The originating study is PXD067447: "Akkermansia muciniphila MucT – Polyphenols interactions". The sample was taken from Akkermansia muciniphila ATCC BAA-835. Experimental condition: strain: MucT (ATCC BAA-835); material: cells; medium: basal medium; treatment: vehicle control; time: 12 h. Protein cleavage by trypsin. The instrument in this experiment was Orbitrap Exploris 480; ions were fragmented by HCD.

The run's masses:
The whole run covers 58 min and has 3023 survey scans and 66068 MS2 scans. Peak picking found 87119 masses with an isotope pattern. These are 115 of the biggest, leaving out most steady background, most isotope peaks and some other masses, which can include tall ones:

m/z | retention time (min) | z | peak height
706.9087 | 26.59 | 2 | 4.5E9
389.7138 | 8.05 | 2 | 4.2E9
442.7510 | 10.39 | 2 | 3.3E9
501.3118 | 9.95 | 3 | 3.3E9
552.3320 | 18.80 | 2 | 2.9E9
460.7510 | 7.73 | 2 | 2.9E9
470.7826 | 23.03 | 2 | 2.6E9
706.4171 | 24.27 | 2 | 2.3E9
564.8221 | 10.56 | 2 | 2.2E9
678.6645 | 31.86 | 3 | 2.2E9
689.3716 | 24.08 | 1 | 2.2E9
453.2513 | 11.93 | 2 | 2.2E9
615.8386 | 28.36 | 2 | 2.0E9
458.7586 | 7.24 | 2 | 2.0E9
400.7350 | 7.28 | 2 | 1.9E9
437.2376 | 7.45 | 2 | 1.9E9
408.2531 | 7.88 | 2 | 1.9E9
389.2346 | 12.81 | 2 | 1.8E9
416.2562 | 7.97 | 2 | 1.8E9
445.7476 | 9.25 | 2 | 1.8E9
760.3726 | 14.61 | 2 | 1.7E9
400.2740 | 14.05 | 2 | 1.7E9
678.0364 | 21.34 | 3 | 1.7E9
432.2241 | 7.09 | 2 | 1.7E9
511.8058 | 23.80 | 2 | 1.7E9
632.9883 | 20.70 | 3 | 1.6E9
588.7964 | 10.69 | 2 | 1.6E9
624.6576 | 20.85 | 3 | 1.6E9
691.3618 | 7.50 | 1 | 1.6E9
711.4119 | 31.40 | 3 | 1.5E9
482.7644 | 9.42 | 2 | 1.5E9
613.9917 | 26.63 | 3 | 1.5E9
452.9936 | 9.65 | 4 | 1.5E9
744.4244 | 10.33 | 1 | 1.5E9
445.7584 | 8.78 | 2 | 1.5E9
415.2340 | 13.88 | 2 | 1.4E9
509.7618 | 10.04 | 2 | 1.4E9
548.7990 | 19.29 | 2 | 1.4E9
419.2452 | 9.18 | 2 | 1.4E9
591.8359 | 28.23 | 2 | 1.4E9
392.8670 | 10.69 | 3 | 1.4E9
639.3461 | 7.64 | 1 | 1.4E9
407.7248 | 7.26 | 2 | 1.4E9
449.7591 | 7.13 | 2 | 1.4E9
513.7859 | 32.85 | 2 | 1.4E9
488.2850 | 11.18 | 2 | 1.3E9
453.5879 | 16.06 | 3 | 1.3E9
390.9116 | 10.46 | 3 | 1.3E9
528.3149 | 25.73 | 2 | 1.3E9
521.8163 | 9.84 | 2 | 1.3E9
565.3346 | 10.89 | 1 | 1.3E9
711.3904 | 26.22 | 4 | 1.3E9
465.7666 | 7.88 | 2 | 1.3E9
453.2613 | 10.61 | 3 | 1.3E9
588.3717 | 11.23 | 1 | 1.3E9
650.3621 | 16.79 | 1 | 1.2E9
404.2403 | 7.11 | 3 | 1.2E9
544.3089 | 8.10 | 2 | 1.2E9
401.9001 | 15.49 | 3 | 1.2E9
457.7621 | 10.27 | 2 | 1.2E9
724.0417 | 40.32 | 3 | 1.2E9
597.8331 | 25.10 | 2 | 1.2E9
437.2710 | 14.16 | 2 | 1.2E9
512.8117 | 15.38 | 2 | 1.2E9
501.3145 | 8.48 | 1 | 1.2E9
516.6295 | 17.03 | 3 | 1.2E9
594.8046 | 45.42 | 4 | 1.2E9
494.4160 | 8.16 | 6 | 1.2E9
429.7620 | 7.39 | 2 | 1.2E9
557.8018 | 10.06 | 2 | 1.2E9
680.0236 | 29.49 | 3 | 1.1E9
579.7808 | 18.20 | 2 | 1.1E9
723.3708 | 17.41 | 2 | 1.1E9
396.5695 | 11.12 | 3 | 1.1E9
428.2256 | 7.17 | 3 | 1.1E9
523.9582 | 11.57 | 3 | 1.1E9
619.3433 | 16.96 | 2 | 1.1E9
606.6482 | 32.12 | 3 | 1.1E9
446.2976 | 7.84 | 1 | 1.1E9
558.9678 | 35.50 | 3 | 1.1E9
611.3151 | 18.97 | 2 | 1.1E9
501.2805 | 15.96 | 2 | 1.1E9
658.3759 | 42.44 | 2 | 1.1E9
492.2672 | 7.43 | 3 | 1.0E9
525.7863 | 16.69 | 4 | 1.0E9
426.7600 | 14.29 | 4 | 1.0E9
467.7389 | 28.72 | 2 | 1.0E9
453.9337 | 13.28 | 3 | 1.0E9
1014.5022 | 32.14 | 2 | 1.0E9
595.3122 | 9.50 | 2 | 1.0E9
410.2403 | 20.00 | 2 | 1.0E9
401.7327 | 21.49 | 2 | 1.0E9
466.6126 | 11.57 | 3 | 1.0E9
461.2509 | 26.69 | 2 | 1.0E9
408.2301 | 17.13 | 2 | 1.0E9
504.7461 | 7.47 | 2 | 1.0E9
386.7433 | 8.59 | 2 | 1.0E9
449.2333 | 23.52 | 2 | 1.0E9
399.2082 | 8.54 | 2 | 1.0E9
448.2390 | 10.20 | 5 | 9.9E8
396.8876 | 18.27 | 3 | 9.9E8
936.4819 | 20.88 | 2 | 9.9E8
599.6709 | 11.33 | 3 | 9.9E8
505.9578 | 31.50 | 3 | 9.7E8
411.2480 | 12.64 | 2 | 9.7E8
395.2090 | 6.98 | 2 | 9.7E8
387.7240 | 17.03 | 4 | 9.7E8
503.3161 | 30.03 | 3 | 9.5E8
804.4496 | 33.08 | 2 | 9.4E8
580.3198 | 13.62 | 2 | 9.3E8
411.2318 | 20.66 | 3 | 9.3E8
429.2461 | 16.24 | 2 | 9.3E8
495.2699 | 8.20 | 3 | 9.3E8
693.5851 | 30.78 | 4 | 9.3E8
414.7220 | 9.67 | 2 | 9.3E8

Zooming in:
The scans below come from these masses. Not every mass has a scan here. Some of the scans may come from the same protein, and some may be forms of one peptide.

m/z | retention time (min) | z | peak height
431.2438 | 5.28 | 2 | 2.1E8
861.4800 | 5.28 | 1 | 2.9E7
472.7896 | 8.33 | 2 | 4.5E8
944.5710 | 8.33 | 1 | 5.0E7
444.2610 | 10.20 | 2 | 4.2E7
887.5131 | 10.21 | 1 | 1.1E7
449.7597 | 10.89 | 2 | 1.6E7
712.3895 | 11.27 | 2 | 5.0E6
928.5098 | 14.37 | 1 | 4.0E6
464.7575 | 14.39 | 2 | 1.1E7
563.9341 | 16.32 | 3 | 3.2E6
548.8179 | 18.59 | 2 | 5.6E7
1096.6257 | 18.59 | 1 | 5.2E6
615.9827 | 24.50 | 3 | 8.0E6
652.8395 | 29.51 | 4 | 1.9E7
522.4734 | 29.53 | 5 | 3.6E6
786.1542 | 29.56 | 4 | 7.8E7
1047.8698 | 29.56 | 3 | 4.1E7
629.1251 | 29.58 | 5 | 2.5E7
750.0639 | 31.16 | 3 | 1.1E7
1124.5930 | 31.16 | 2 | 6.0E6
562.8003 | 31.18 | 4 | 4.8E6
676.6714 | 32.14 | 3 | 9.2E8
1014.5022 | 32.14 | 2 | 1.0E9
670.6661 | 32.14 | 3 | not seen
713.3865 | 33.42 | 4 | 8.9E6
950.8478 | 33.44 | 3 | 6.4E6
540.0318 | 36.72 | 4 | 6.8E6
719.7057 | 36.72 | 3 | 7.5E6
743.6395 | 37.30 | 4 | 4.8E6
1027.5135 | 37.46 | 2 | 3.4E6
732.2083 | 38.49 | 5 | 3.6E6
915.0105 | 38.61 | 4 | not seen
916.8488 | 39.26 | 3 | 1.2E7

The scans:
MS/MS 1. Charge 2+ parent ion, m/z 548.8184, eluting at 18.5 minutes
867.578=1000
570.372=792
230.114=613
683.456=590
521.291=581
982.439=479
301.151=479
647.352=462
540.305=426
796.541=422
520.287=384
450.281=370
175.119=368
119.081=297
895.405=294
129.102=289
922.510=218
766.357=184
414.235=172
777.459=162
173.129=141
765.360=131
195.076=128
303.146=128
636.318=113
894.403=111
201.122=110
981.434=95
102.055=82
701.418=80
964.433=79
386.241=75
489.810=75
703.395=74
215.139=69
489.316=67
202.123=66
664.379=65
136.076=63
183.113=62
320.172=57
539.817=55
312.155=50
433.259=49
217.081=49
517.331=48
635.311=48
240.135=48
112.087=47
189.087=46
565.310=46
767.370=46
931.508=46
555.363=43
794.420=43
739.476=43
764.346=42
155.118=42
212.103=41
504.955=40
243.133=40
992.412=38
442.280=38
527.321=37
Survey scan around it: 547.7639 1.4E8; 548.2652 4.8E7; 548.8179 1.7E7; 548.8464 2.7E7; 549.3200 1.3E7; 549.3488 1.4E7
Sequence: YRLVDFKR
Match confidence: very strong
Alternative assignments: -
Protein: Large ribosomal subunit protein uL2 (rplB, B2UMT7)
Peak annotations: 175.12 y1+ | 450.28 y3+ | 565.31 y4+ | 664.38 y5+ | 777.46 y6+ | 320.17 b2+ | 433.26 b3+ | 647.35 b5+ | 794.42 b6+ | 922.51 b7+ | 303.15 b2-NH3+ | 539.82 p-H2O++ | 540.31 p-NH3++ | 112.09 immonium R-NH3 | 136.08 immonium Y
Probably mixed in: TQAILPLRGK (2+, m/z 548.84): 230.11 b2+ | 301.15 b3+ | 414.24 b4+ | 527.32 b5+ | 570.37 y5+ | 683.46 y6+ | 796.54 y7+ | 867.58 y8+

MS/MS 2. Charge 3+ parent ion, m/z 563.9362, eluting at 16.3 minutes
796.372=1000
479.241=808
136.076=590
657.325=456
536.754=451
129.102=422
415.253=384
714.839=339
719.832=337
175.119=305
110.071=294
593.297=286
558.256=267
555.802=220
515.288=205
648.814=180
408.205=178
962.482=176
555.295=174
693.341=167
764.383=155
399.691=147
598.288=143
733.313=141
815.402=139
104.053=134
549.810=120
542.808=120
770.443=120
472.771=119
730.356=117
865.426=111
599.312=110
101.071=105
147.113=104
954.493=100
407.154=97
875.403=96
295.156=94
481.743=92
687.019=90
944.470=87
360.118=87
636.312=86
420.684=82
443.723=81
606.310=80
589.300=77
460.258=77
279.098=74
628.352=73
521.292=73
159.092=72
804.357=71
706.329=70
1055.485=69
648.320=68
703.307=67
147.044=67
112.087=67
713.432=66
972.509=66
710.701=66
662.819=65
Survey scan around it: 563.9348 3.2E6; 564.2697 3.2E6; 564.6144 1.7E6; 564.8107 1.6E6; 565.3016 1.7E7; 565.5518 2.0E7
Sequence: no reliable match

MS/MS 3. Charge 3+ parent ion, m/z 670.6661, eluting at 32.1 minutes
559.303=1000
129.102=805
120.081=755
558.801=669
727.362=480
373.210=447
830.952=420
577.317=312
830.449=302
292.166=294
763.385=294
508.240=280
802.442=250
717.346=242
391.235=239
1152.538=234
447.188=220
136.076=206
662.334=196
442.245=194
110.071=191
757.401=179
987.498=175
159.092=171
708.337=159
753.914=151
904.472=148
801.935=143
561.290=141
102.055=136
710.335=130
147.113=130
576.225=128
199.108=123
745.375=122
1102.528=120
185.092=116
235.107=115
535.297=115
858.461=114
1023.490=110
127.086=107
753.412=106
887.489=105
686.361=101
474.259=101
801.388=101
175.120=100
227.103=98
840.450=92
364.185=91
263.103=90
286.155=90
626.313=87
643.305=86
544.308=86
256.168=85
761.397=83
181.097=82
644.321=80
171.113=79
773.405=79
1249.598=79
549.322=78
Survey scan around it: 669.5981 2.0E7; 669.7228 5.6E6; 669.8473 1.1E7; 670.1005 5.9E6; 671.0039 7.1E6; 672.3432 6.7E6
Sequence: YKVWPSFDEIT[Dehydrated]TSTPEK
Match confidence: weak
Alternative assignments: YKVWPSFDEITT[Dehydrated]STPEK, very weak
Protein: Large ribosomal subunit protein uL2 (rplB, B2UMT7)
Peak annotations under the best match: 147.11 y1+ | 373.21 y3+ | 474.26 y4+ | 561.29 y5+ | 662.33 y6+ | 745.38 y7+ | 858.46 y8+ | 987.50 y9+ | 1102.53 y10+ | 1249.60 y11+ | 717.35 y13++ | 292.17 b2+ | 391.24 b3+ | 577.32 b4+ | 761.40 b6+ | 1023.49 b8+ | 1152.54 b9+ | 129.10 y1-H2O+ | 644.32 y6-H2O+ | 727.36 y7-H2O+ | 364.19 y7-H2O++ | 840.45 y8-H2O+ | 708.34 y13-H2O++ | 801.39 y14-H2O++ | 559.30 b4-H2O+ | 549.32 a4+ | 171.11 int TP-CO | 181.10 int TP-H2O | 185.09 int PS | 199.11 int TP | 227.10 int PE | 235.11 int SF | 263.10 int FD | 286.16 int VW | 447.19 int PSFD | 102.06 immonium E | 120.08 immonium F | 136.08 immonium Y | 159.09 immonium W

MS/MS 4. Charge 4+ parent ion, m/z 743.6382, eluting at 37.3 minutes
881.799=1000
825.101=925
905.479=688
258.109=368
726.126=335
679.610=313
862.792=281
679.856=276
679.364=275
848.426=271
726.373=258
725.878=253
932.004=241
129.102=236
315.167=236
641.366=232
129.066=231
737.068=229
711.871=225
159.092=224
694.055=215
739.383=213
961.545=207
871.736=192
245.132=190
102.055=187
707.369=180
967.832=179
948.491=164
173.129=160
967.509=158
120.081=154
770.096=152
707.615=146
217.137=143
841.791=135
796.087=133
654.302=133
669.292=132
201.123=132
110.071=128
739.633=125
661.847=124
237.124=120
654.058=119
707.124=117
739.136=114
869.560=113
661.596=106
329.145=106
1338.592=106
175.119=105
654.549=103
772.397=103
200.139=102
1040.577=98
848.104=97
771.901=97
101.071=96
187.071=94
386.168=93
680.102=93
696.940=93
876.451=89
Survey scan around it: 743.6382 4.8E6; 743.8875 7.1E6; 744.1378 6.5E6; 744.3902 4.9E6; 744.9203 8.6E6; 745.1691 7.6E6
Sequence: AGEAGISTKITREDMAEAIEELRRPLD
Match confidence: strong
Alternative assignments: -
Protein: 3-dehydroquinate synthase (aroB, B2URF8)
Peak annotations: 771.90 y13++ | 796.09 y20+++ | 825.10 y21+++ | 862.79 y22+++ | 881.80 y23+++ | 905.48 y24+++ | 679.36 y24++++ | 948.49 y25+++ | 725.88 y26++++ | 129.07 b2+ | 258.11 b3+ | 329.15 b4+ | 386.17 b5+ | 101.07 a2+ | 739.14 p-H2O++++ | 739.38 p-NH3++++ | 102.06 immonium E | 679.61 y24++++ 13C | 679.86 y24++++ 13C2 | 680.10 y24++++ 13C3 | 726.13 y26++++ 13C | 726.37 y26++++ 13C2 | 739.63 p-NH3++++ 13C | 772.40 y13++ 13C

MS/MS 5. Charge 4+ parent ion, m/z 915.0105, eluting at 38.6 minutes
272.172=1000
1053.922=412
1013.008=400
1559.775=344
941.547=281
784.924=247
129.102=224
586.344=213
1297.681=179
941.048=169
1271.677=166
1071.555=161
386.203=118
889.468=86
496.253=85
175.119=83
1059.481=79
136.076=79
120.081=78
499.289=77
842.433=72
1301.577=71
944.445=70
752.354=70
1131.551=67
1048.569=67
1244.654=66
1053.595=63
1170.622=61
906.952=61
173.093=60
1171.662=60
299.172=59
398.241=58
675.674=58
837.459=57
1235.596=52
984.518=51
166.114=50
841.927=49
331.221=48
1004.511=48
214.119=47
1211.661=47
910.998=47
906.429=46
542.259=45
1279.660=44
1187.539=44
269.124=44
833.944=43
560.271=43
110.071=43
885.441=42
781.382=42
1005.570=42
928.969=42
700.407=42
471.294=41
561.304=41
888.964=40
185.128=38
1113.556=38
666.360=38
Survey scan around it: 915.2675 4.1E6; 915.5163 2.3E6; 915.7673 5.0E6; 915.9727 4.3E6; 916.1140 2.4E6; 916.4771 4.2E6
Sequence: TAVNIPEGKNLVGAFHQPSVVVIDPTTLVTLDRR
Match confidence: weak
Alternative assignments: -
Protein: 3-dehydroquinate synthase (aroB, B2URF8), if the peptide is right
Peak annotations: 175.12 y1+ | 331.22 y2+ | 166.11 y2++ | 586.34 y10++ | 700.41 y12++ | 941.05 y17++ | 1053.60 y29+++ | 173.09 b2+ | 386.20 b4+ | 499.29 b5+ | 888.96 b17++ | 1071.56 b21-NH3++ | 471.29 a5+ | 110.07 immonium H | 120.08 immonium F | 941.55 y17++ 13C
Probably mixed in: FDPTVTVSFHLTVDPR (2+, m/z 915.97): 272.17 y2+ | 560.27 b5+ | 837.46 y7+ | 1131.55 b10+ | 1170.62 y10+ | 1271.68 y11+ | 1559.78 b14+

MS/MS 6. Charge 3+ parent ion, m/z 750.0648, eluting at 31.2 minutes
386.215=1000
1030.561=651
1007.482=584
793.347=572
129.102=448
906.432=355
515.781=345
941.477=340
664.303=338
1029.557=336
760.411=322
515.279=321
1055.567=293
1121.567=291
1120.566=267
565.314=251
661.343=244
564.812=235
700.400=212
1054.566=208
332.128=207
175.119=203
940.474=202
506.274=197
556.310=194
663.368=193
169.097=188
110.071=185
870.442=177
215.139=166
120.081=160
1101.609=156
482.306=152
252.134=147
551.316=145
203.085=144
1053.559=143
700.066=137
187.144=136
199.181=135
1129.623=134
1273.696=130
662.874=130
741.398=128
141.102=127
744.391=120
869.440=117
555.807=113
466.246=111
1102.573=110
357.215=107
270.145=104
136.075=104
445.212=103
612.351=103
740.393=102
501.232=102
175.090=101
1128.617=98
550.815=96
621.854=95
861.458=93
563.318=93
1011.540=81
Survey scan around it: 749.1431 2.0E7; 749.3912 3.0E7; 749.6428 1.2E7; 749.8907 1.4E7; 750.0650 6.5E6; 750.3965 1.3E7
Sequence: RNKFDVPATVLTIEYDPNR
Match confidence: very strong
Alternative assignments: -
Protein: Large ribosomal subunit protein uL2 (rplB, B2UMT7)
Peak annotations: 175.12 y1+ | 386.22 y3+ | 664.30 y5+ | 793.35 y6+ | 906.43 y7+ | 1007.48 y8+ | 1120.57 y9+ | 661.34 b5+ | 760.41 b6+ | 1029.56 b9+ | 515.28 b9++ | 1128.62 b10+ | 564.81 b10++ | 1011.54 b9-H2O+ | 506.27 b9-H2O++ | 555.81 b10-H2O++ | 612.35 b11-H2O++ | 662.87 b12-H2O++ | 663.37 b12-NH3++ | 744.39 p-NH3+++ | 141.10 int PA-CO | 169.10 int PA | 187.14 int LT-CO | 215.14 int LT | 252.13 int PAT-H2O | 270.15 int PAT | 120.08 immonium F | 136.08 immonium Y | 515.78 b9++ 13C | 565.31 b10++ 13C | 1121.57 y9+ 13C | 1129.62 b10+ 13C
Probably mixed in: AMEILAEEEPLPR (2+, m/z 749.38): 203.09 b2+ | 332.13 b3+ | 445.21 b4+ | 482.31 y4+ | 740.39 y6+ | 869.44 y7+ | 940.47 y8+ | 1053.56 y9+

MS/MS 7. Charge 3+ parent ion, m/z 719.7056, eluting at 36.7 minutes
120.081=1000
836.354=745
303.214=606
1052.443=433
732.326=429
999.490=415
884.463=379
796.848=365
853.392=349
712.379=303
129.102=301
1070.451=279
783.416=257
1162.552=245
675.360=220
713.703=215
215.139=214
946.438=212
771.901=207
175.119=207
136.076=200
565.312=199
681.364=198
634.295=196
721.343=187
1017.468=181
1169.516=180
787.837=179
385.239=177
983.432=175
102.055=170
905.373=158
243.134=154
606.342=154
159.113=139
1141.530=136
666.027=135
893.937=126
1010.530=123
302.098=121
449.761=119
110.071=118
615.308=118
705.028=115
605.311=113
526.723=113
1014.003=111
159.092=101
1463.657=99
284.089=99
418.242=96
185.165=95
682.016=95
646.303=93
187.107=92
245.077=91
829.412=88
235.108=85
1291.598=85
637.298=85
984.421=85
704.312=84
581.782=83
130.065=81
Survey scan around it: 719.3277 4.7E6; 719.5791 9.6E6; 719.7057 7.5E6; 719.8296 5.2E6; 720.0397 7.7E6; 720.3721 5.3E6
Sequence: ITREDMAEAIEELRRPLD
Match confidence: strong
Alternative assignments: -
Protein: 3-dehydroquinate synthase (aroB, B2URF8)
Peak annotations: 385.24 y6++ | 449.76 y7++ | 606.34 y10++ | 771.90 y13++ | 893.94 y15++ | 215.14 b2+ | 615.31 b5+ | 946.44 b8+ | 1017.47 b9+ | 829.41 b14++ | 1010.53 y8-NH3+ | 1014.00 y17-NH3++ | 713.70 p-H2O+++ | 102.06 immonium E
Probably mixed in: GGRFTDSDFSVLEGDEYDTAFFDKR (4+, m/z 719.33): 175.12 y1+ | 303.21 y2+ | 418.24 y3+ | 565.31 y4+ | 634.30 b6+ | 712.38 y5+ | 783.42 y6+ | 836.35 b8+ | 884.46 y7+ | 999.49 y8+ | 1070.45 b10+ | 1162.55 y9+ | 1169.52 b11+ | 1291.60 y10+

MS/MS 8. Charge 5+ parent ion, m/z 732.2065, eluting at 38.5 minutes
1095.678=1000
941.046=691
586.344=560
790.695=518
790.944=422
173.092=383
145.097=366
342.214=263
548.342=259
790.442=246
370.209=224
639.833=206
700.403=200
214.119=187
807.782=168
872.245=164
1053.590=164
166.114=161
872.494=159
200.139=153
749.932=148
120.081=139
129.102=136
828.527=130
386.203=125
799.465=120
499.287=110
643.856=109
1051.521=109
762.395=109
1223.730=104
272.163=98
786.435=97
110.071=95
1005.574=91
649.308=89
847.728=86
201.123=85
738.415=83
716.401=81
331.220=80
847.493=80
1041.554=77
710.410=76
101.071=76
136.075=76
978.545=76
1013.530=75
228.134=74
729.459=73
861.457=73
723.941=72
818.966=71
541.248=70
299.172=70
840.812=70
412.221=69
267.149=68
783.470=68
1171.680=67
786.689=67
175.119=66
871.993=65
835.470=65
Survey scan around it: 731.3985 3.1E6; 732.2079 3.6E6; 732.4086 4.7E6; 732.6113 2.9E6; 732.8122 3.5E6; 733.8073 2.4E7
Sequence: TAVNIPEGKNLVGAFHQPSVVVIDPTTLVTLDRR
Match confidence: strong
Alternative assignments: -
Protein: 3-dehydroquinate synthase (aroB, B2URF8)
Peak annotations: 175.12 y1+ | 331.22 y2+ | 166.11 y2++ | 1171.68 y10+ | 586.34 y10++ | 643.86 y11++ | 700.40 y12++ | 749.93 y13++ | 799.47 y14++ | 941.05 y17++ | 807.78 y22+++ | 840.81 y23+++ | 1053.59 y29+++ | 173.09 b2+ | 272.16 b3+ | 386.20 b4+ | 499.29 b5+ | 145.10 a2+ | 200.14 int NI-CO | 201.12 int VT | 214.12 int VN | 228.13 int NI | 412.22 int PEGK | 101.07 immonium Q | 110.07 immonium H | 120.08 immonium F

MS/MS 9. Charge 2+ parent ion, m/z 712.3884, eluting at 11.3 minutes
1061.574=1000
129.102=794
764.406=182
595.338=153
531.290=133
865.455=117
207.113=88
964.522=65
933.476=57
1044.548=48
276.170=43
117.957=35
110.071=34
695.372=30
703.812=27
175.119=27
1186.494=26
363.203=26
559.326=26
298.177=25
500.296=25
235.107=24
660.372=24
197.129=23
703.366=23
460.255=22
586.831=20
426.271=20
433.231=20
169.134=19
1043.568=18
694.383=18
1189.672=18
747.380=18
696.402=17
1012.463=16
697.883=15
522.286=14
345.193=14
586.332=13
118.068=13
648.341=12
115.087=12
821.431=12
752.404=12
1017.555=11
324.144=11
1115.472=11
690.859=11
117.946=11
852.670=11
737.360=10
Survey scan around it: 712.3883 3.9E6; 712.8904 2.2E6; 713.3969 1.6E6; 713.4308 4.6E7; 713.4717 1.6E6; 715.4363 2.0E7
Sequence: SFKPVTPSNRYK
Match confidence: strong
Alternative assignments: -
Protein: Large ribosomal subunit protein uL2 (rplB, B2UMT7)
Peak annotations: 764.41 y6+ | 865.46 y7+ | 433.23 y7++ | 964.52 y8+ | 1061.57 y9+ | 531.29 y9++ | 1189.67 y10+ | 595.34 y10++ | 235.11 b2+ | 363.20 b3+ | 460.26 b4+ | 559.33 b5+ | 660.37 b6+ | 129.10 y1-H2O+ | 747.38 y6-NH3+ | 1043.57 y9-H2O+ | 1044.55 y9-NH3+ | 522.29 y9-H2O++ | 586.33 y10-H2O++ | 345.19 b3-H2O+ | 207.11 a2+ | 169.13 int PV-CO | 197.13 int PV | 276.17 int FK | 298.18 int PVT | 426.27 int KPVT

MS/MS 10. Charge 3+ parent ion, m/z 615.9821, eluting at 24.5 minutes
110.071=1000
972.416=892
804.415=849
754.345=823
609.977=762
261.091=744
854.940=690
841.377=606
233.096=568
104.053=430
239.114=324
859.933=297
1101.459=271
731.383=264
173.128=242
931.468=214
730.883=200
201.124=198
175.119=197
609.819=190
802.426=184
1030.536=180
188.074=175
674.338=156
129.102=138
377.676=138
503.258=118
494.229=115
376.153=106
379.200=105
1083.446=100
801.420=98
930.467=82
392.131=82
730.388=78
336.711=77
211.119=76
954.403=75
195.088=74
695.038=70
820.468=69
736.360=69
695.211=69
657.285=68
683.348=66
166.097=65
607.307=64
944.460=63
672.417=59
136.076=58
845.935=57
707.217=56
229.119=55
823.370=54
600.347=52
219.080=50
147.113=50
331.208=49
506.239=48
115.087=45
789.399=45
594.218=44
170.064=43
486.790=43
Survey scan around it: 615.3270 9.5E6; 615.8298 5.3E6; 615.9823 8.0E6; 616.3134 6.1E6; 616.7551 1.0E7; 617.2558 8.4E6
Sequence: no reliable match
Several fragments fit a peptide of similar m/z: MEMSPYDMTK (2+, m/z 616.76): 147.11 y1+ | 261.09 b2+ | 379.20 y3+ | 392.13 b3+ | 494.23 y4+ | 754.35 y6+ | 841.38 y7+ | 972.42 y8+ | 1101.46 y9+

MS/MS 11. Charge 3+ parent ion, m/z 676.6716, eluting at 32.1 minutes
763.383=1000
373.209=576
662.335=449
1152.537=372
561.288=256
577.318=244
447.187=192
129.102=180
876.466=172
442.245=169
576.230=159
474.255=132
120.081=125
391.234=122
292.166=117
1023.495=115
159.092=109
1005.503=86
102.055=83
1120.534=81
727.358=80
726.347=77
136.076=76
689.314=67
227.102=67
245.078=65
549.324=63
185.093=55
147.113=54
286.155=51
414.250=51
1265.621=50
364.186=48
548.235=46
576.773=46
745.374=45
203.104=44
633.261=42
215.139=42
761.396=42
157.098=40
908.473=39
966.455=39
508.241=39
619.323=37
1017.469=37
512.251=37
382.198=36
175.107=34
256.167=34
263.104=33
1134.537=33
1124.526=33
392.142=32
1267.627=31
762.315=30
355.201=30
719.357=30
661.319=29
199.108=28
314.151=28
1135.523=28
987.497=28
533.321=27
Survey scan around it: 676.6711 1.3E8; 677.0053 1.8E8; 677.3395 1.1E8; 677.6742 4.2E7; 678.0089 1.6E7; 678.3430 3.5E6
Sequence: YKVWPSFDEITTSTPEK
Match confidence: very strong
Alternative assignments: -
Protein: Large ribosomal subunit protein uL2 (rplB, B2UMT7)
Peak annotations: 147.11 y1+ | 373.21 y3+ | 474.26 y4+ | 561.29 y5+ | 662.34 y6+ | 763.38 y7+ | 382.20 y7++ | 876.47 y8+ | 1005.50 y9+ | 1120.53 y10+ | 726.35 y13++ | 292.17 b2+ | 391.23 b3+ | 577.32 b4+ | 761.40 b6+ | 908.47 b7+ | 1023.50 b8+ | 512.25 b8++ | 1152.54 b9+ | 576.77 b9++ | 1265.62 b10+ | 129.10 y1-H2O+ | 355.20 y3-H2O+ | 745.37 y7-H2O+ | 987.50 y9-H2O+ | 1134.54 b9-H2O+ | 157.10 int PS-CO | 175.11 int TT-CO | 185.09 int PS | 199.11 int TP | 203.10 int TT | 215.14 int IT | 227.10 int PE | 245.08 int DE | 263.10 int FD | 286.16 int VW | 392.14 int FDE | 414.25 int KVW | 447.19 int PSFD | 576.23 int PSFDE | 689.31 int PSFDEI | 102.06 immonium E | 120.08 immonium F | 136.08 immonium Y | 159.09 immonium W

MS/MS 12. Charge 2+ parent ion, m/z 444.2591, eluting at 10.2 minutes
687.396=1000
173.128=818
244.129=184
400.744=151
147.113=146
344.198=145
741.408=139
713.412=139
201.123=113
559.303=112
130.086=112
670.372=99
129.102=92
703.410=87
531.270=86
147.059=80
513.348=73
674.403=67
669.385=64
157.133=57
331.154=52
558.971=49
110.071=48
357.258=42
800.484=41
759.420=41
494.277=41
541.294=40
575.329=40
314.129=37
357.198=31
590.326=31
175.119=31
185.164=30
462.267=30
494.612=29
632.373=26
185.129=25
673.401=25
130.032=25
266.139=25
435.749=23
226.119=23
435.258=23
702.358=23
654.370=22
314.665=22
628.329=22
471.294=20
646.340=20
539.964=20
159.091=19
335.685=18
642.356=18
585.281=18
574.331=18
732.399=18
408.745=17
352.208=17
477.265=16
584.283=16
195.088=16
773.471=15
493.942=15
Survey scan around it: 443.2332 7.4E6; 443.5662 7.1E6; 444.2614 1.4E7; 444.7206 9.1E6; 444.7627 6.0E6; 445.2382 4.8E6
Sequence: SLC[Propionamide]RPLK
Match confidence: strong
Alternative assignments: -
Protein: Large ribosomal subunit protein uL2 (rplB, B2UMT7)
Peak annotations: 147.11 y1+ | 513.35 y4+ | 687.40 y5+ | 800.48 y6+ | 400.74 y6++ | 201.12 b2+ | 531.27 b4+ | 266.14 b4++ | 628.33 b5+ | 314.67 b5++ | 741.41 b6+ | 129.10 y1-H2O+ | 130.09 y1-NH3+ | 670.37 y5-NH3+ | 335.69 y5-NH3++ | 173.13 a2+ | 713.41 a6+ | 435.26 p-H2O++ | 435.75 p-NH3++ | 331.15 int C[Propionamide]R | 541.29 int LC[Propionamide]RP

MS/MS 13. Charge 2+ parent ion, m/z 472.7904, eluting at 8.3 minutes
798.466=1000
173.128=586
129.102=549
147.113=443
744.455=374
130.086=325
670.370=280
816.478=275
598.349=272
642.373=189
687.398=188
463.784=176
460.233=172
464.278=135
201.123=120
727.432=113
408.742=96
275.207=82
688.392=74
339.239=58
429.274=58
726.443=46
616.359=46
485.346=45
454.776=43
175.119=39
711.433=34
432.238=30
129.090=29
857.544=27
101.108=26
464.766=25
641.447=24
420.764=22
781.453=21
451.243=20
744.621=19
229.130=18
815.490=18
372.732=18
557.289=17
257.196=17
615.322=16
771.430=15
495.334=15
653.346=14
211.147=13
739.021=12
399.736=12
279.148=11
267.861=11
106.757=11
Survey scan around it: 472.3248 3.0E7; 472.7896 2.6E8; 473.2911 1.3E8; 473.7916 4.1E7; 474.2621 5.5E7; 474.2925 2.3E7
Against scan 12, the neutral mass is about 57.06 Da heavier. Recurring here: that scan's b2+ and y1+. Shifted by that mass, divided by the ion's charge: that scan's b6+ to 798.47 (b7+ here), y5+ to 744.46 (y6+ here), y6+ to 857.54 (y7+ here), y6++ to 429.27 (y7++ here).
Sequence: SLCRPLKK
Match confidence: very strong
Alternative assignments: -
Protein: Large ribosomal subunit protein uL2 (rplB, B2UMT7)
Peak annotations: 147.11 y1+ | 275.21 y2+ | 485.35 y4+ | 641.45 y5+ | 744.46 y6+ | 372.73 y6++ | 857.54 y7+ | 429.27 y7++ | 201.12 b2+ | 460.23 b4+ | 557.29 b5+ | 279.15 b5++ | 670.37 b6+ | 798.47 b7+ | 399.74 b7++ | 129.10 y1-H2O+ | 130.09 y1-NH3+ | 257.20 y2-H2O+ | 727.43 y6-NH3+ | 420.76 y7-NH3++ | 653.35 b6-NH3+ | 173.13 a2+ | 432.24 a4+ | 642.37 a6+ | 463.78 p-H2O++ | 464.28 p-NH3++ | 339.24 int PLK | 101.11 immonium K

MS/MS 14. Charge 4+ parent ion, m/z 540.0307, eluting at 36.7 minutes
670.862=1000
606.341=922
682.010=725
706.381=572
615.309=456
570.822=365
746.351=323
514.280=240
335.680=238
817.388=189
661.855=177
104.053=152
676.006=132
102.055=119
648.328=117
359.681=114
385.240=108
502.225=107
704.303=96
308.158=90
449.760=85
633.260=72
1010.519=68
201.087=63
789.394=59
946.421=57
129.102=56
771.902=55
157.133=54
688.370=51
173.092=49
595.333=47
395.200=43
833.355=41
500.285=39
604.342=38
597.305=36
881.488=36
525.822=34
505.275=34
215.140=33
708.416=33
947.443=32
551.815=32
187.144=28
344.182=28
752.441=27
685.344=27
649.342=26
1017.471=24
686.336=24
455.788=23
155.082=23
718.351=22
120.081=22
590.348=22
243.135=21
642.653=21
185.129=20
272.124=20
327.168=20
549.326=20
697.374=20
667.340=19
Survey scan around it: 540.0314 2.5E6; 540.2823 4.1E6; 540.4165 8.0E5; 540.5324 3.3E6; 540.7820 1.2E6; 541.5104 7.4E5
The same neutral mass as scan 7, at another charge and at about the same time. Shared peaks include scan 7's b2+, b5+, b9+, y6++, y7++, y10++ and y13++.
Sequence: ITREDMAEAIEELRRPLD
Match confidence: very strong
Alternative assignments: -
Protein: 3-dehydroquinate synthase (aroB, B2URF8)
Peak annotations: 344.18 y3+ | 385.24 y6++ | 449.76 y7++ | 514.28 y8++ | 570.82 y9++ | 606.34 y10++ | 670.86 y11++ | 706.38 y12++ | 771.90 y13++ | 648.33 y16+++ | 682.01 y17+++ | 215.14 b2+ | 500.29 b4+ | 615.31 b5+ | 308.16 b5++ | 746.35 b6+ | 817.39 b7+ | 1017.47 b9+ | 752.44 y6-NH3+ | 881.49 y7-NH3+ | 1010.52 y8-NH3+ | 505.28 y8-H2O++ | 661.86 y11-H2O++ | 697.37 y12-H2O++ | 597.31 b5-H2O+ | 187.14 a2+ | 718.35 a6+ | 789.39 a7+ | 157.13 int AI-CO | 173.09 int AE-CO | 185.13 int AI | 201.09 int AE | 243.14 int IE | 272.12 int AEA | 502.23 int TRED | 102.06 immonium E | 104.05 immonium M

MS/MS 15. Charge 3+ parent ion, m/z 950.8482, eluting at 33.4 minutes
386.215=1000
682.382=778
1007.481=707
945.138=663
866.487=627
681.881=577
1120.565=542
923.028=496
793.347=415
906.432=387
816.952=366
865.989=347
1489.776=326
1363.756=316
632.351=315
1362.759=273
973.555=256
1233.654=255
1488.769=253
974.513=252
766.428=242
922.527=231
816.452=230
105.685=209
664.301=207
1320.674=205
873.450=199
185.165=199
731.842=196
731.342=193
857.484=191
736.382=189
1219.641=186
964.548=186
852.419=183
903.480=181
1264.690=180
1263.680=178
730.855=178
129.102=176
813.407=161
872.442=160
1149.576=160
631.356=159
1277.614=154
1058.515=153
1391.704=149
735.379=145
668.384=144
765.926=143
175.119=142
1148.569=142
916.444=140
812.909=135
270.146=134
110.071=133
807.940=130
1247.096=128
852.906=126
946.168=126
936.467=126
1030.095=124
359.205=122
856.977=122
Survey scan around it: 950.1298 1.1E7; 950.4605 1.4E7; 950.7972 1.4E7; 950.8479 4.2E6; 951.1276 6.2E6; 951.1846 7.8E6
Relative to scan 6, this peptide measures about 602.35 Da heavier. Shared peaks include scan 6's y1+, y3+, y5+, y6+, y7+, y8+ and y9+. Moved by the same mass, divided by the ion's charge: scan 6's b5+ to 1263.68 (b10+ here), b6+ to 1362.76 (b11+ here), b9++ to 816.45 (b14++ here), b10++ to 865.99 (b15++ here).
Sequence: LVDFKRNKFDVPATVLTIEYDPNR
Match confidence: very strong
Alternative assignments: -
Protein: Large ribosomal subunit protein uL2 (rplB, B2UMT7)
Peak annotations: 175.12 y1+ | 386.22 y3+ | 664.30 y5+ | 793.35 y6+ | 906.43 y7+ | 1007.48 y8+ | 1120.57 y9+ | 1219.64 y10+ | 1320.67 y11+ | 1391.70 y12+ | 1488.77 y13+ | 1263.68 b10+ | 632.35 b10++ | 1362.76 b11+ | 681.88 b11++ | 765.93 b13++ | 816.45 b14++ | 865.99 b15++ | 922.53 b16++ | 736.38 y13-NH3++ | 807.94 b14-NH3++ | 856.98 b15-H2O++ | 964.55 b17-NH3++ | 185.17 a2+ | 270.15 int PAT | 682.38 b11++ 13C | 766.43 b13++ 13C | 816.95 b14++ 13C | 857.48 b15-H2O++ 13C | 866.49 b15++ 13C | 923.03 b16++ 13C | 1264.69 b10+ 13C | 1363.76 b11+ 13C | 1489.78 y13+ 13C
Probably mixed in: RVLFDMTGMSSPHLEQFHTFGAPSR (3+, m/z 950.13): 359.21 y3+ | 631.36 b5+ | 735.38 y7+ | 872.44 y8+

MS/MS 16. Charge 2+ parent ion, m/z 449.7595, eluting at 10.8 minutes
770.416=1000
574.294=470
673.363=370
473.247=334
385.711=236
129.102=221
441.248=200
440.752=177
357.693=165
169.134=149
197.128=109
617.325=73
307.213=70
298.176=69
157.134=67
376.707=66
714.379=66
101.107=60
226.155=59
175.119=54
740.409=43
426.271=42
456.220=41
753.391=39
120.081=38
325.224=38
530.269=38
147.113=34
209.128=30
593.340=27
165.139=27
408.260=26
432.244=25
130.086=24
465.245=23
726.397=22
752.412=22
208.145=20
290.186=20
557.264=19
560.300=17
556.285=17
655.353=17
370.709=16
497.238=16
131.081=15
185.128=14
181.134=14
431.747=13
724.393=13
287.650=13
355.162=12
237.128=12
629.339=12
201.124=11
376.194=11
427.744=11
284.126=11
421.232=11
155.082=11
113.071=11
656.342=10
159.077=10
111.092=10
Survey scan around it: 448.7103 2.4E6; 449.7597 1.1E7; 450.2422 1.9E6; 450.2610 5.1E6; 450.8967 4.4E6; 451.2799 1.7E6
Sequence: KPVTPSNR
Match confidence: very strong
Alternative assignments: -
Protein: Large ribosomal subunit protein uL2 (rplB, B2UMT7)
Peak annotations: 175.12 y1+ | 376.19 y3+ | 473.25 y4+ | 237.13 y4++ | 574.29 y5+ | 287.65 y5++ | 673.36 y6+ | 770.42 y7+ | 385.71 y7++ | 226.16 b2+ | 325.22 b3+ | 426.27 b4+ | 724.39 b7+ | 456.22 y4-NH3+ | 556.29 y5-H2O+ | 557.26 y5-NH3+ | 655.35 y6-H2O+ | 656.34 y6-NH3+ | 752.41 y7-H2O+ | 753.39 y7-NH3+ | 376.71 y7-H2O++ | 208.15 b2-H2O+ | 209.13 b2-NH3+ | 307.21 b3-H2O+ | 408.26 b4-H2O+ | 101.11 a1+ | 440.75 p-H2O++ | 441.25 p-NH3++ | 169.13 int PV-CO | 197.13 int PV | 201.12 int VT | 298.18 int PVT

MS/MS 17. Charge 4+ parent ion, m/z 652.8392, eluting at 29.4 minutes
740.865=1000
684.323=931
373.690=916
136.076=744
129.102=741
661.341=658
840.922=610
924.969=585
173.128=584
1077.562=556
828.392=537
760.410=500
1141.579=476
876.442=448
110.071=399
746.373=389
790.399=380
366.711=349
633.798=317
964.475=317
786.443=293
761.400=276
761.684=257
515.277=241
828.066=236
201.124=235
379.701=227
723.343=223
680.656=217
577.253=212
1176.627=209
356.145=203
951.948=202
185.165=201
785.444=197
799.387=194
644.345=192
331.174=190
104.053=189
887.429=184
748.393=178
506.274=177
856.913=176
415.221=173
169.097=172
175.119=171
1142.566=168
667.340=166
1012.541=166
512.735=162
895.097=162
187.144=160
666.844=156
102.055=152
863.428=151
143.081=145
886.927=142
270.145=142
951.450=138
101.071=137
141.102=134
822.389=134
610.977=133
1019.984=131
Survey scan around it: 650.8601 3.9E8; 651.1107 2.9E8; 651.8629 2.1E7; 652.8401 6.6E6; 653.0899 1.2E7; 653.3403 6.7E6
Against scan 6, this peptide measures about 360.16 Da heavier. Shared peaks include that scan's b5+, b6+, b9++ and y1+. Shifted by that mass: that scan's y3+ to 746.37 (y6+ here).
Sequence: RNKFDVPATVLTIEYDPNRTCR
Match confidence: very strong
Alternative assignments: -
Protein: Large ribosomal subunit protein uL2 (rplB, B2UMT7)
Peak annotations: 175.12 y1+ | 746.37 y6+ | 373.69 y6++ | 512.74 y8++ | 577.25 y9++ | 633.80 y10++ | 684.32 y11++ | 740.87 y12++ | 790.40 y13++ | 840.92 y14++ | 876.44 y15++ | 924.97 y16++ | 661.34 b5+ | 331.17 b5++ | 760.41 b6+ | 515.28 b9++ | 506.27 b9-H2O++ | 141.10 int PA-CO | 169.10 int PA | 173.13 int TV-CO | 201.12 int TV | 270.15 int PAT | 102.06 immonium E | 136.08 immonium Y

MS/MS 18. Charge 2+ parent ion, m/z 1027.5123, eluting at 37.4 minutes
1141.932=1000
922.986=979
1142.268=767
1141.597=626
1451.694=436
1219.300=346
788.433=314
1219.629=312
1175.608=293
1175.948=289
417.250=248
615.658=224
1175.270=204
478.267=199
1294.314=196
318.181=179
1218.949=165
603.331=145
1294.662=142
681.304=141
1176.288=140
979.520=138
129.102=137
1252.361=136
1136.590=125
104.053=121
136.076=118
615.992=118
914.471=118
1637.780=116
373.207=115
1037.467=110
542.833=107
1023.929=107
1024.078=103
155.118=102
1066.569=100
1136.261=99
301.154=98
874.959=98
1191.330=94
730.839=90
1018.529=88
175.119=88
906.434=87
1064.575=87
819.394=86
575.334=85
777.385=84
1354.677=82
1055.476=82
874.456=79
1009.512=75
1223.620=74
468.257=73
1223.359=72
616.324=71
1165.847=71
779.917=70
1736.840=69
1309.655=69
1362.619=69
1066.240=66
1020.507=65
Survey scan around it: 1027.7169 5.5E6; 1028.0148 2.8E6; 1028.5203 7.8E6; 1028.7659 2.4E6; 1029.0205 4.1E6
Sequence: [Delta:H(2)C(2)]-YKVWPSFDEITTSTPEK
Match confidence: very weak
Alternative assignments: -
Protein: Large ribosomal subunit protein uL2 (rplB, B2UMT7), if the peptide is right
Peak annotations: 373.21 y3+ | 1451.69 y13+ | 1637.78 y14+ | 819.39 y14++ | 1736.84 y15+ | 318.18 b2+ | 417.25 b3+ | 603.33 b4+ | 129.10 y1-H2O+ | 301.15 b2-NH3+ | 575.33 a4+ | 136.08 immonium Y

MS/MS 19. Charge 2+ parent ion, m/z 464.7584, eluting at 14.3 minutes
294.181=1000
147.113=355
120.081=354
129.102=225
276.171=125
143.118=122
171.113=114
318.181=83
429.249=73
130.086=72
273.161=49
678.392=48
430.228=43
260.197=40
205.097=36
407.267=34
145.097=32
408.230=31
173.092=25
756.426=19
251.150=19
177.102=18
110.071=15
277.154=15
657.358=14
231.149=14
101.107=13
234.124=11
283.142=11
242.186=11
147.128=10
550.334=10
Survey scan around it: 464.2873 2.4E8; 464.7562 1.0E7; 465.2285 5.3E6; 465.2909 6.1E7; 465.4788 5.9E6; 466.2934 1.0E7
Sequence: TAVNIPEGK
Match confidence: very strong
Alternative assignments: -
Protein: 3-dehydroquinate synthase (aroB, B2URF8)
Peak annotations: 147.11 y1+ | 430.23 y4+ | 657.36 y6+ | 756.43 y7+ | 173.09 b2+ | 129.10 y1-H2O+ | 130.09 y1-NH3+ | 145.10 a2+ | 101.11 immonium K

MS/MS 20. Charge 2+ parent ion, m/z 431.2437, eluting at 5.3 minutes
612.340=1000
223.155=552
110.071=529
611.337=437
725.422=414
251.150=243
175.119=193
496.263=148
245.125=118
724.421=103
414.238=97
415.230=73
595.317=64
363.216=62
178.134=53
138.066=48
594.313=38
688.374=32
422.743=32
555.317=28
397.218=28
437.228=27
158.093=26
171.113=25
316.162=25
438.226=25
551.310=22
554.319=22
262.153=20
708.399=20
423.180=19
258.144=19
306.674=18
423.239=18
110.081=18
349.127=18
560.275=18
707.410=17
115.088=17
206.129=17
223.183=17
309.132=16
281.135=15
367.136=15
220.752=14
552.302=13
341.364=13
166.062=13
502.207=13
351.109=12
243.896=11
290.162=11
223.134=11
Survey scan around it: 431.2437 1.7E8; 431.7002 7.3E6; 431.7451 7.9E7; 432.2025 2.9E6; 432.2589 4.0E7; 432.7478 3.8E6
Sequence: HIGGGHKR
Match confidence: very strong
Alternative assignments: -
Protein: Large ribosomal subunit protein uL2 (rplB, B2UMT7)
Peak annotations: 175.12 y1+ | 554.32 y5+ | 611.34 y6+ | 724.42 y7+ | 251.15 b2+ | 158.09 y1-NH3+ | 594.31 y6-NH3+ | 290.16 b3-H2O+ | 223.16 a2+ | 171.11 int IG | 309.13 int GGGH | 110.07 immonium H

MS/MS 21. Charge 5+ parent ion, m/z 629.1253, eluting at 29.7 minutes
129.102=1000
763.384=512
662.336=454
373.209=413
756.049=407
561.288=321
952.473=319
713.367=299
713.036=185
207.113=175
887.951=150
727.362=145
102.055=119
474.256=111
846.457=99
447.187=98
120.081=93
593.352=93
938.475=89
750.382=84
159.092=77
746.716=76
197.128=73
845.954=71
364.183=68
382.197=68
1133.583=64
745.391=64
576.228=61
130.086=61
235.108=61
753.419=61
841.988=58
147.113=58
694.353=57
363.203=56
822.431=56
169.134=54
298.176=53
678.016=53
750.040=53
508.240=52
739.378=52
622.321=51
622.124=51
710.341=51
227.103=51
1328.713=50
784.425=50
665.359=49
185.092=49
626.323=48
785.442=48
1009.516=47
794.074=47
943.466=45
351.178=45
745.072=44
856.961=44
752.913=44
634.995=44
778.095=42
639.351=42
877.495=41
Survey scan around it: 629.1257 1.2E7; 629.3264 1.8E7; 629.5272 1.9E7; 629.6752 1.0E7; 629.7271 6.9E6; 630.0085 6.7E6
Compared with scan 11, the neutral mass is about 1113.60 Da heavier. Shared peaks include scan 11's y1+, y3+, y4+, y5+, y6+, y7+ and y7++.
Sequence: SFKPVTPSNRYKVWPSFDEITTSTPEK
Match confidence: very strong
Alternative assignments: -
Protein: Large ribosomal subunit protein uL2 (rplB, B2UMT7)
Peak annotations: 147.11 y1+ | 373.21 y3+ | 474.26 y4+ | 561.29 y5+ | 662.34 y6+ | 763.38 y7+ | 382.20 y7++ | 622.32 y16+++ | 235.11 b2+ | 363.20 b3+ | 752.91 b13++ | 845.95 b14++ | 713.04 b18+++ | 756.05 b19+++ | 129.10 y1-H2O+ | 130.09 y1-NH3+ | 207.11 a2+ | 169.13 int PV-CO | 185.09 int PS | 197.13 int PV | 227.10 int PE | 298.18 int PVT | 447.19 int PSFD | 576.23 int PSFDE | 102.06 immonium E | 120.08 immonium F | 159.09 immonium W | 713.37 b18+++ 13C | 753.42 b13++ 13C | 846.46 b14++ 13C

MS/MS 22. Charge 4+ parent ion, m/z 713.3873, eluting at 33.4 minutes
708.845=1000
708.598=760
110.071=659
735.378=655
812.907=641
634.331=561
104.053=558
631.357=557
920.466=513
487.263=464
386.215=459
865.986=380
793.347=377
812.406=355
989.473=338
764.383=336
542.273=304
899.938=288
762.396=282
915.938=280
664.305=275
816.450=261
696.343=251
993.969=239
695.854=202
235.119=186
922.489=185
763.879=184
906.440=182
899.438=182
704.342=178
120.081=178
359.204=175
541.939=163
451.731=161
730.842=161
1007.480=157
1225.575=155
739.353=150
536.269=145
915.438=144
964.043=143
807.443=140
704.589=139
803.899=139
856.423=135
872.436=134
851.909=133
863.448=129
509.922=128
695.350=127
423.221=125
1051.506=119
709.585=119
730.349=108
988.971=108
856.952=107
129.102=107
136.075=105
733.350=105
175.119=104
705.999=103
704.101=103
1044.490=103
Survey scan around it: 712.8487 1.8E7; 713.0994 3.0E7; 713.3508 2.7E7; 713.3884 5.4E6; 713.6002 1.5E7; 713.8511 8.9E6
The same neutral mass as scan 15, at another charge and at about the same time. Shared peaks include scan 15's b14++, b15++, y1+, y3+, y5+, y6+, y7+ and y8+.
Sequence: LVDFKRNKFDVPATVLTIEYDPNR
Match confidence: strong
Alternative assignments: -
Protein: Large ribosomal subunit protein uL2 (rplB, B2UMT7)
Peak annotations: 175.12 y1+ | 386.22 y3+ | 664.31 y5+ | 793.35 y6+ | 906.44 y7+ | 1007.48 y8+ | 816.45 b14++ | 865.99 b15++ | 989.47 y8-H2O+ | 807.44 b14-H2O++ | 964.04 b17-H2O++ | 120.08 immonium F | 136.08 immonium Y
Probably mixed in: RVLFDMTGMSSPHLEQFHTFGAPSR (4+, m/z 712.85): 359.20 y3+ | 487.26 y5+ | 631.36 b5+ | 634.33 y6+ | 735.38 y7+ | 762.40 b6+ | 863.45 b7+ | 872.44 y8+ | 920.47 b8+ | 1051.51 b9+ | 1225.58 b11+

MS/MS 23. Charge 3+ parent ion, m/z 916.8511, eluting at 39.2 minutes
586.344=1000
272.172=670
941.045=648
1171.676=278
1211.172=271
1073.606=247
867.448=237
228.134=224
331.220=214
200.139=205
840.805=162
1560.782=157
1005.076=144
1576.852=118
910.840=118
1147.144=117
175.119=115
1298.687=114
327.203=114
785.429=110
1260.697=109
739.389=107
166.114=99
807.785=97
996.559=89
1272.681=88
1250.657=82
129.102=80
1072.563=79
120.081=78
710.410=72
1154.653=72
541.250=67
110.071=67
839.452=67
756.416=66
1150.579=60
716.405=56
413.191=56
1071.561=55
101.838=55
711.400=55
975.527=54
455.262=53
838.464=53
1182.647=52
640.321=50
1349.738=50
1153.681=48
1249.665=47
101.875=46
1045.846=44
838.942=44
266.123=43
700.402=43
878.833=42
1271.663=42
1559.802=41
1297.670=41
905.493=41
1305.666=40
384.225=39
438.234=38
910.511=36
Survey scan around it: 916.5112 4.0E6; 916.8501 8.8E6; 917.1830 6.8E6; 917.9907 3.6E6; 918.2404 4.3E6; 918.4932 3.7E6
Sequence: NLVGAFHQPSVVVIDPTTLVTLDRR via the M+1 peak
Match confidence: very strong
Alternative assignments: -
Protein: 3-dehydroquinate synthase (aroB, B2URF8)
Peak annotations: 175.12 y1+ | 331.22 y2+ | 166.11 y2++ | 1171.68 y10+ | 586.34 y10++ | 700.40 y12++ | 941.05 y17++ | 1005.08 y18++ | 1073.61 y19++ | 1147.14 y20++ | 1182.65 y21++ | 1211.17 y22++ | 807.79 y22+++ | 1260.70 y23++ | 840.81 y23+++ | 228.13 b2+ | 327.20 b3+ | 384.23 b4+ | 455.26 b5+ | 739.39 b7+ | 867.45 b8+ | 1249.67 b12+ | 1576.85 b15+ | 1154.65 y10-NH3+ | 996.56 y18-NH3++ | 438.23 b5-NH3+ | 200.14 a2+ | 839.45 a8+ | 910.51 p-H2O+++ | 910.84 p-NH3+++ | 266.12 int HQ | 413.19 int FHQ | 110.07 immonium H | 120.08 immonium F | 1250.66 b12+ 13C

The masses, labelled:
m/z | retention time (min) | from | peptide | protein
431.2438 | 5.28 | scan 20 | HIGGGHKR | rplB
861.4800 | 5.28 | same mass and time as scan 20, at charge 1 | HIGGGHKR | rplB
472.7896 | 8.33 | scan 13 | SLCRPLKK | rplB
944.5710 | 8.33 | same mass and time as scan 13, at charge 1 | SLCRPLKK | rplB
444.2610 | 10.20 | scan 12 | SLC[Propionamide]RPLK | rplB
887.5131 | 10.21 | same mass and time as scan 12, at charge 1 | SLC[Propionamide]RPLK | rplB
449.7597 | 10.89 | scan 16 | KPVTPSNR | rplB
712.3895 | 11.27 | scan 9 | SFKPVTPSNRYK | rplB
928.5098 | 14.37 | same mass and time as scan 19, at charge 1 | TAVNIPEGK | aroB
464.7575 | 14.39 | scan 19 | TAVNIPEGK | aroB
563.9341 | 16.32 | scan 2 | unknown | -
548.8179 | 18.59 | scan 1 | YRLVDFKR | rplB
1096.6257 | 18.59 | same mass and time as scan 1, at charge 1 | YRLVDFKR | rplB
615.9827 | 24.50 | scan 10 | unknown | -
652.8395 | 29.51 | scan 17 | RNKFDVPATVLTIEYDPNRTCR | rplB
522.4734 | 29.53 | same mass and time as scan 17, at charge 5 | RNKFDVPATVLTIEYDPNRTCR | rplB
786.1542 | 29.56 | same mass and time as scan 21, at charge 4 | SFKPVTPSNRYKVWPSFDEITTSTPEK | rplB
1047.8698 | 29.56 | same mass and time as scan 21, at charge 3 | SFKPVTPSNRYKVWPSFDEITTSTPEK | rplB
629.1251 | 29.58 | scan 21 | SFKPVTPSNRYKVWPSFDEITTSTPEK | rplB
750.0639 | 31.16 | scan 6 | RNKFDVPATVLTIEYDPNR | rplB
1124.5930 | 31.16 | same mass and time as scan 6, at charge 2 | RNKFDVPATVLTIEYDPNR | rplB
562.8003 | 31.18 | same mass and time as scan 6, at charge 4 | RNKFDVPATVLTIEYDPNR | rplB
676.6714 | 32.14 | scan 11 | YKVWPSFDEITTSTPEK | rplB
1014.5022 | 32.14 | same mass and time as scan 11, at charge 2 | YKVWPSFDEITTSTPEK | rplB
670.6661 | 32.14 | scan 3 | YKVWPSFDEIT[Dehydrated]TSTPEK (site uncertain) | rplB
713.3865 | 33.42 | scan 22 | LVDFKRNKFDVPATVLTIEYDPNR | rplB
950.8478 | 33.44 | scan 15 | LVDFKRNKFDVPATVLTIEYDPNR | rplB
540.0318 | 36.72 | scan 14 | ITREDMAEAIEELRRPLD | aroB
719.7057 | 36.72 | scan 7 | ITREDMAEAIEELRRPLD | aroB
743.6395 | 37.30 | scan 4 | AGEAGISTKITREDMAEAIEELRRPLD | aroB
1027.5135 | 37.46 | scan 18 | [Delta:H(2)C(2)]-YKVWPSFDEITTSTPEK (only a guess) | rplB, if the peptide is right
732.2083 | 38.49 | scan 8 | TAVNIPEGKNLVGAFHQPSVVVIDPTTLVTLDRR | aroB
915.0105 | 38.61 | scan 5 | TAVNIPEGKNLVGAFHQPSVVVIDPTTLVTLDRR (uncertain) | aroB, if the peptide is right
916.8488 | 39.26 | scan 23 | NLVGAFHQPSVVVIDPTTLVTLDRR via the M+1 peak | aroB

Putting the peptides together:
- Scans 1, 3, 6, 9, 11, 12, 13, 15, 16, 17, 20, 21 and 22: 11 peptides of Large ribosomal subunit protein uL2 (rplB, B2UMT7). These scans cover residues 5-39, 53-60 and 62-90 of its 278 residues. Scan 18 may belong here too.
- Scans 4, 7, 8, 14, 19 and 23: 5 peptides of 3-dehydroquinate synthase (aroB, B2URF8). These scans cover residues 144-177 and 344-370 of its 370 residues. Scan 5 may belong here too.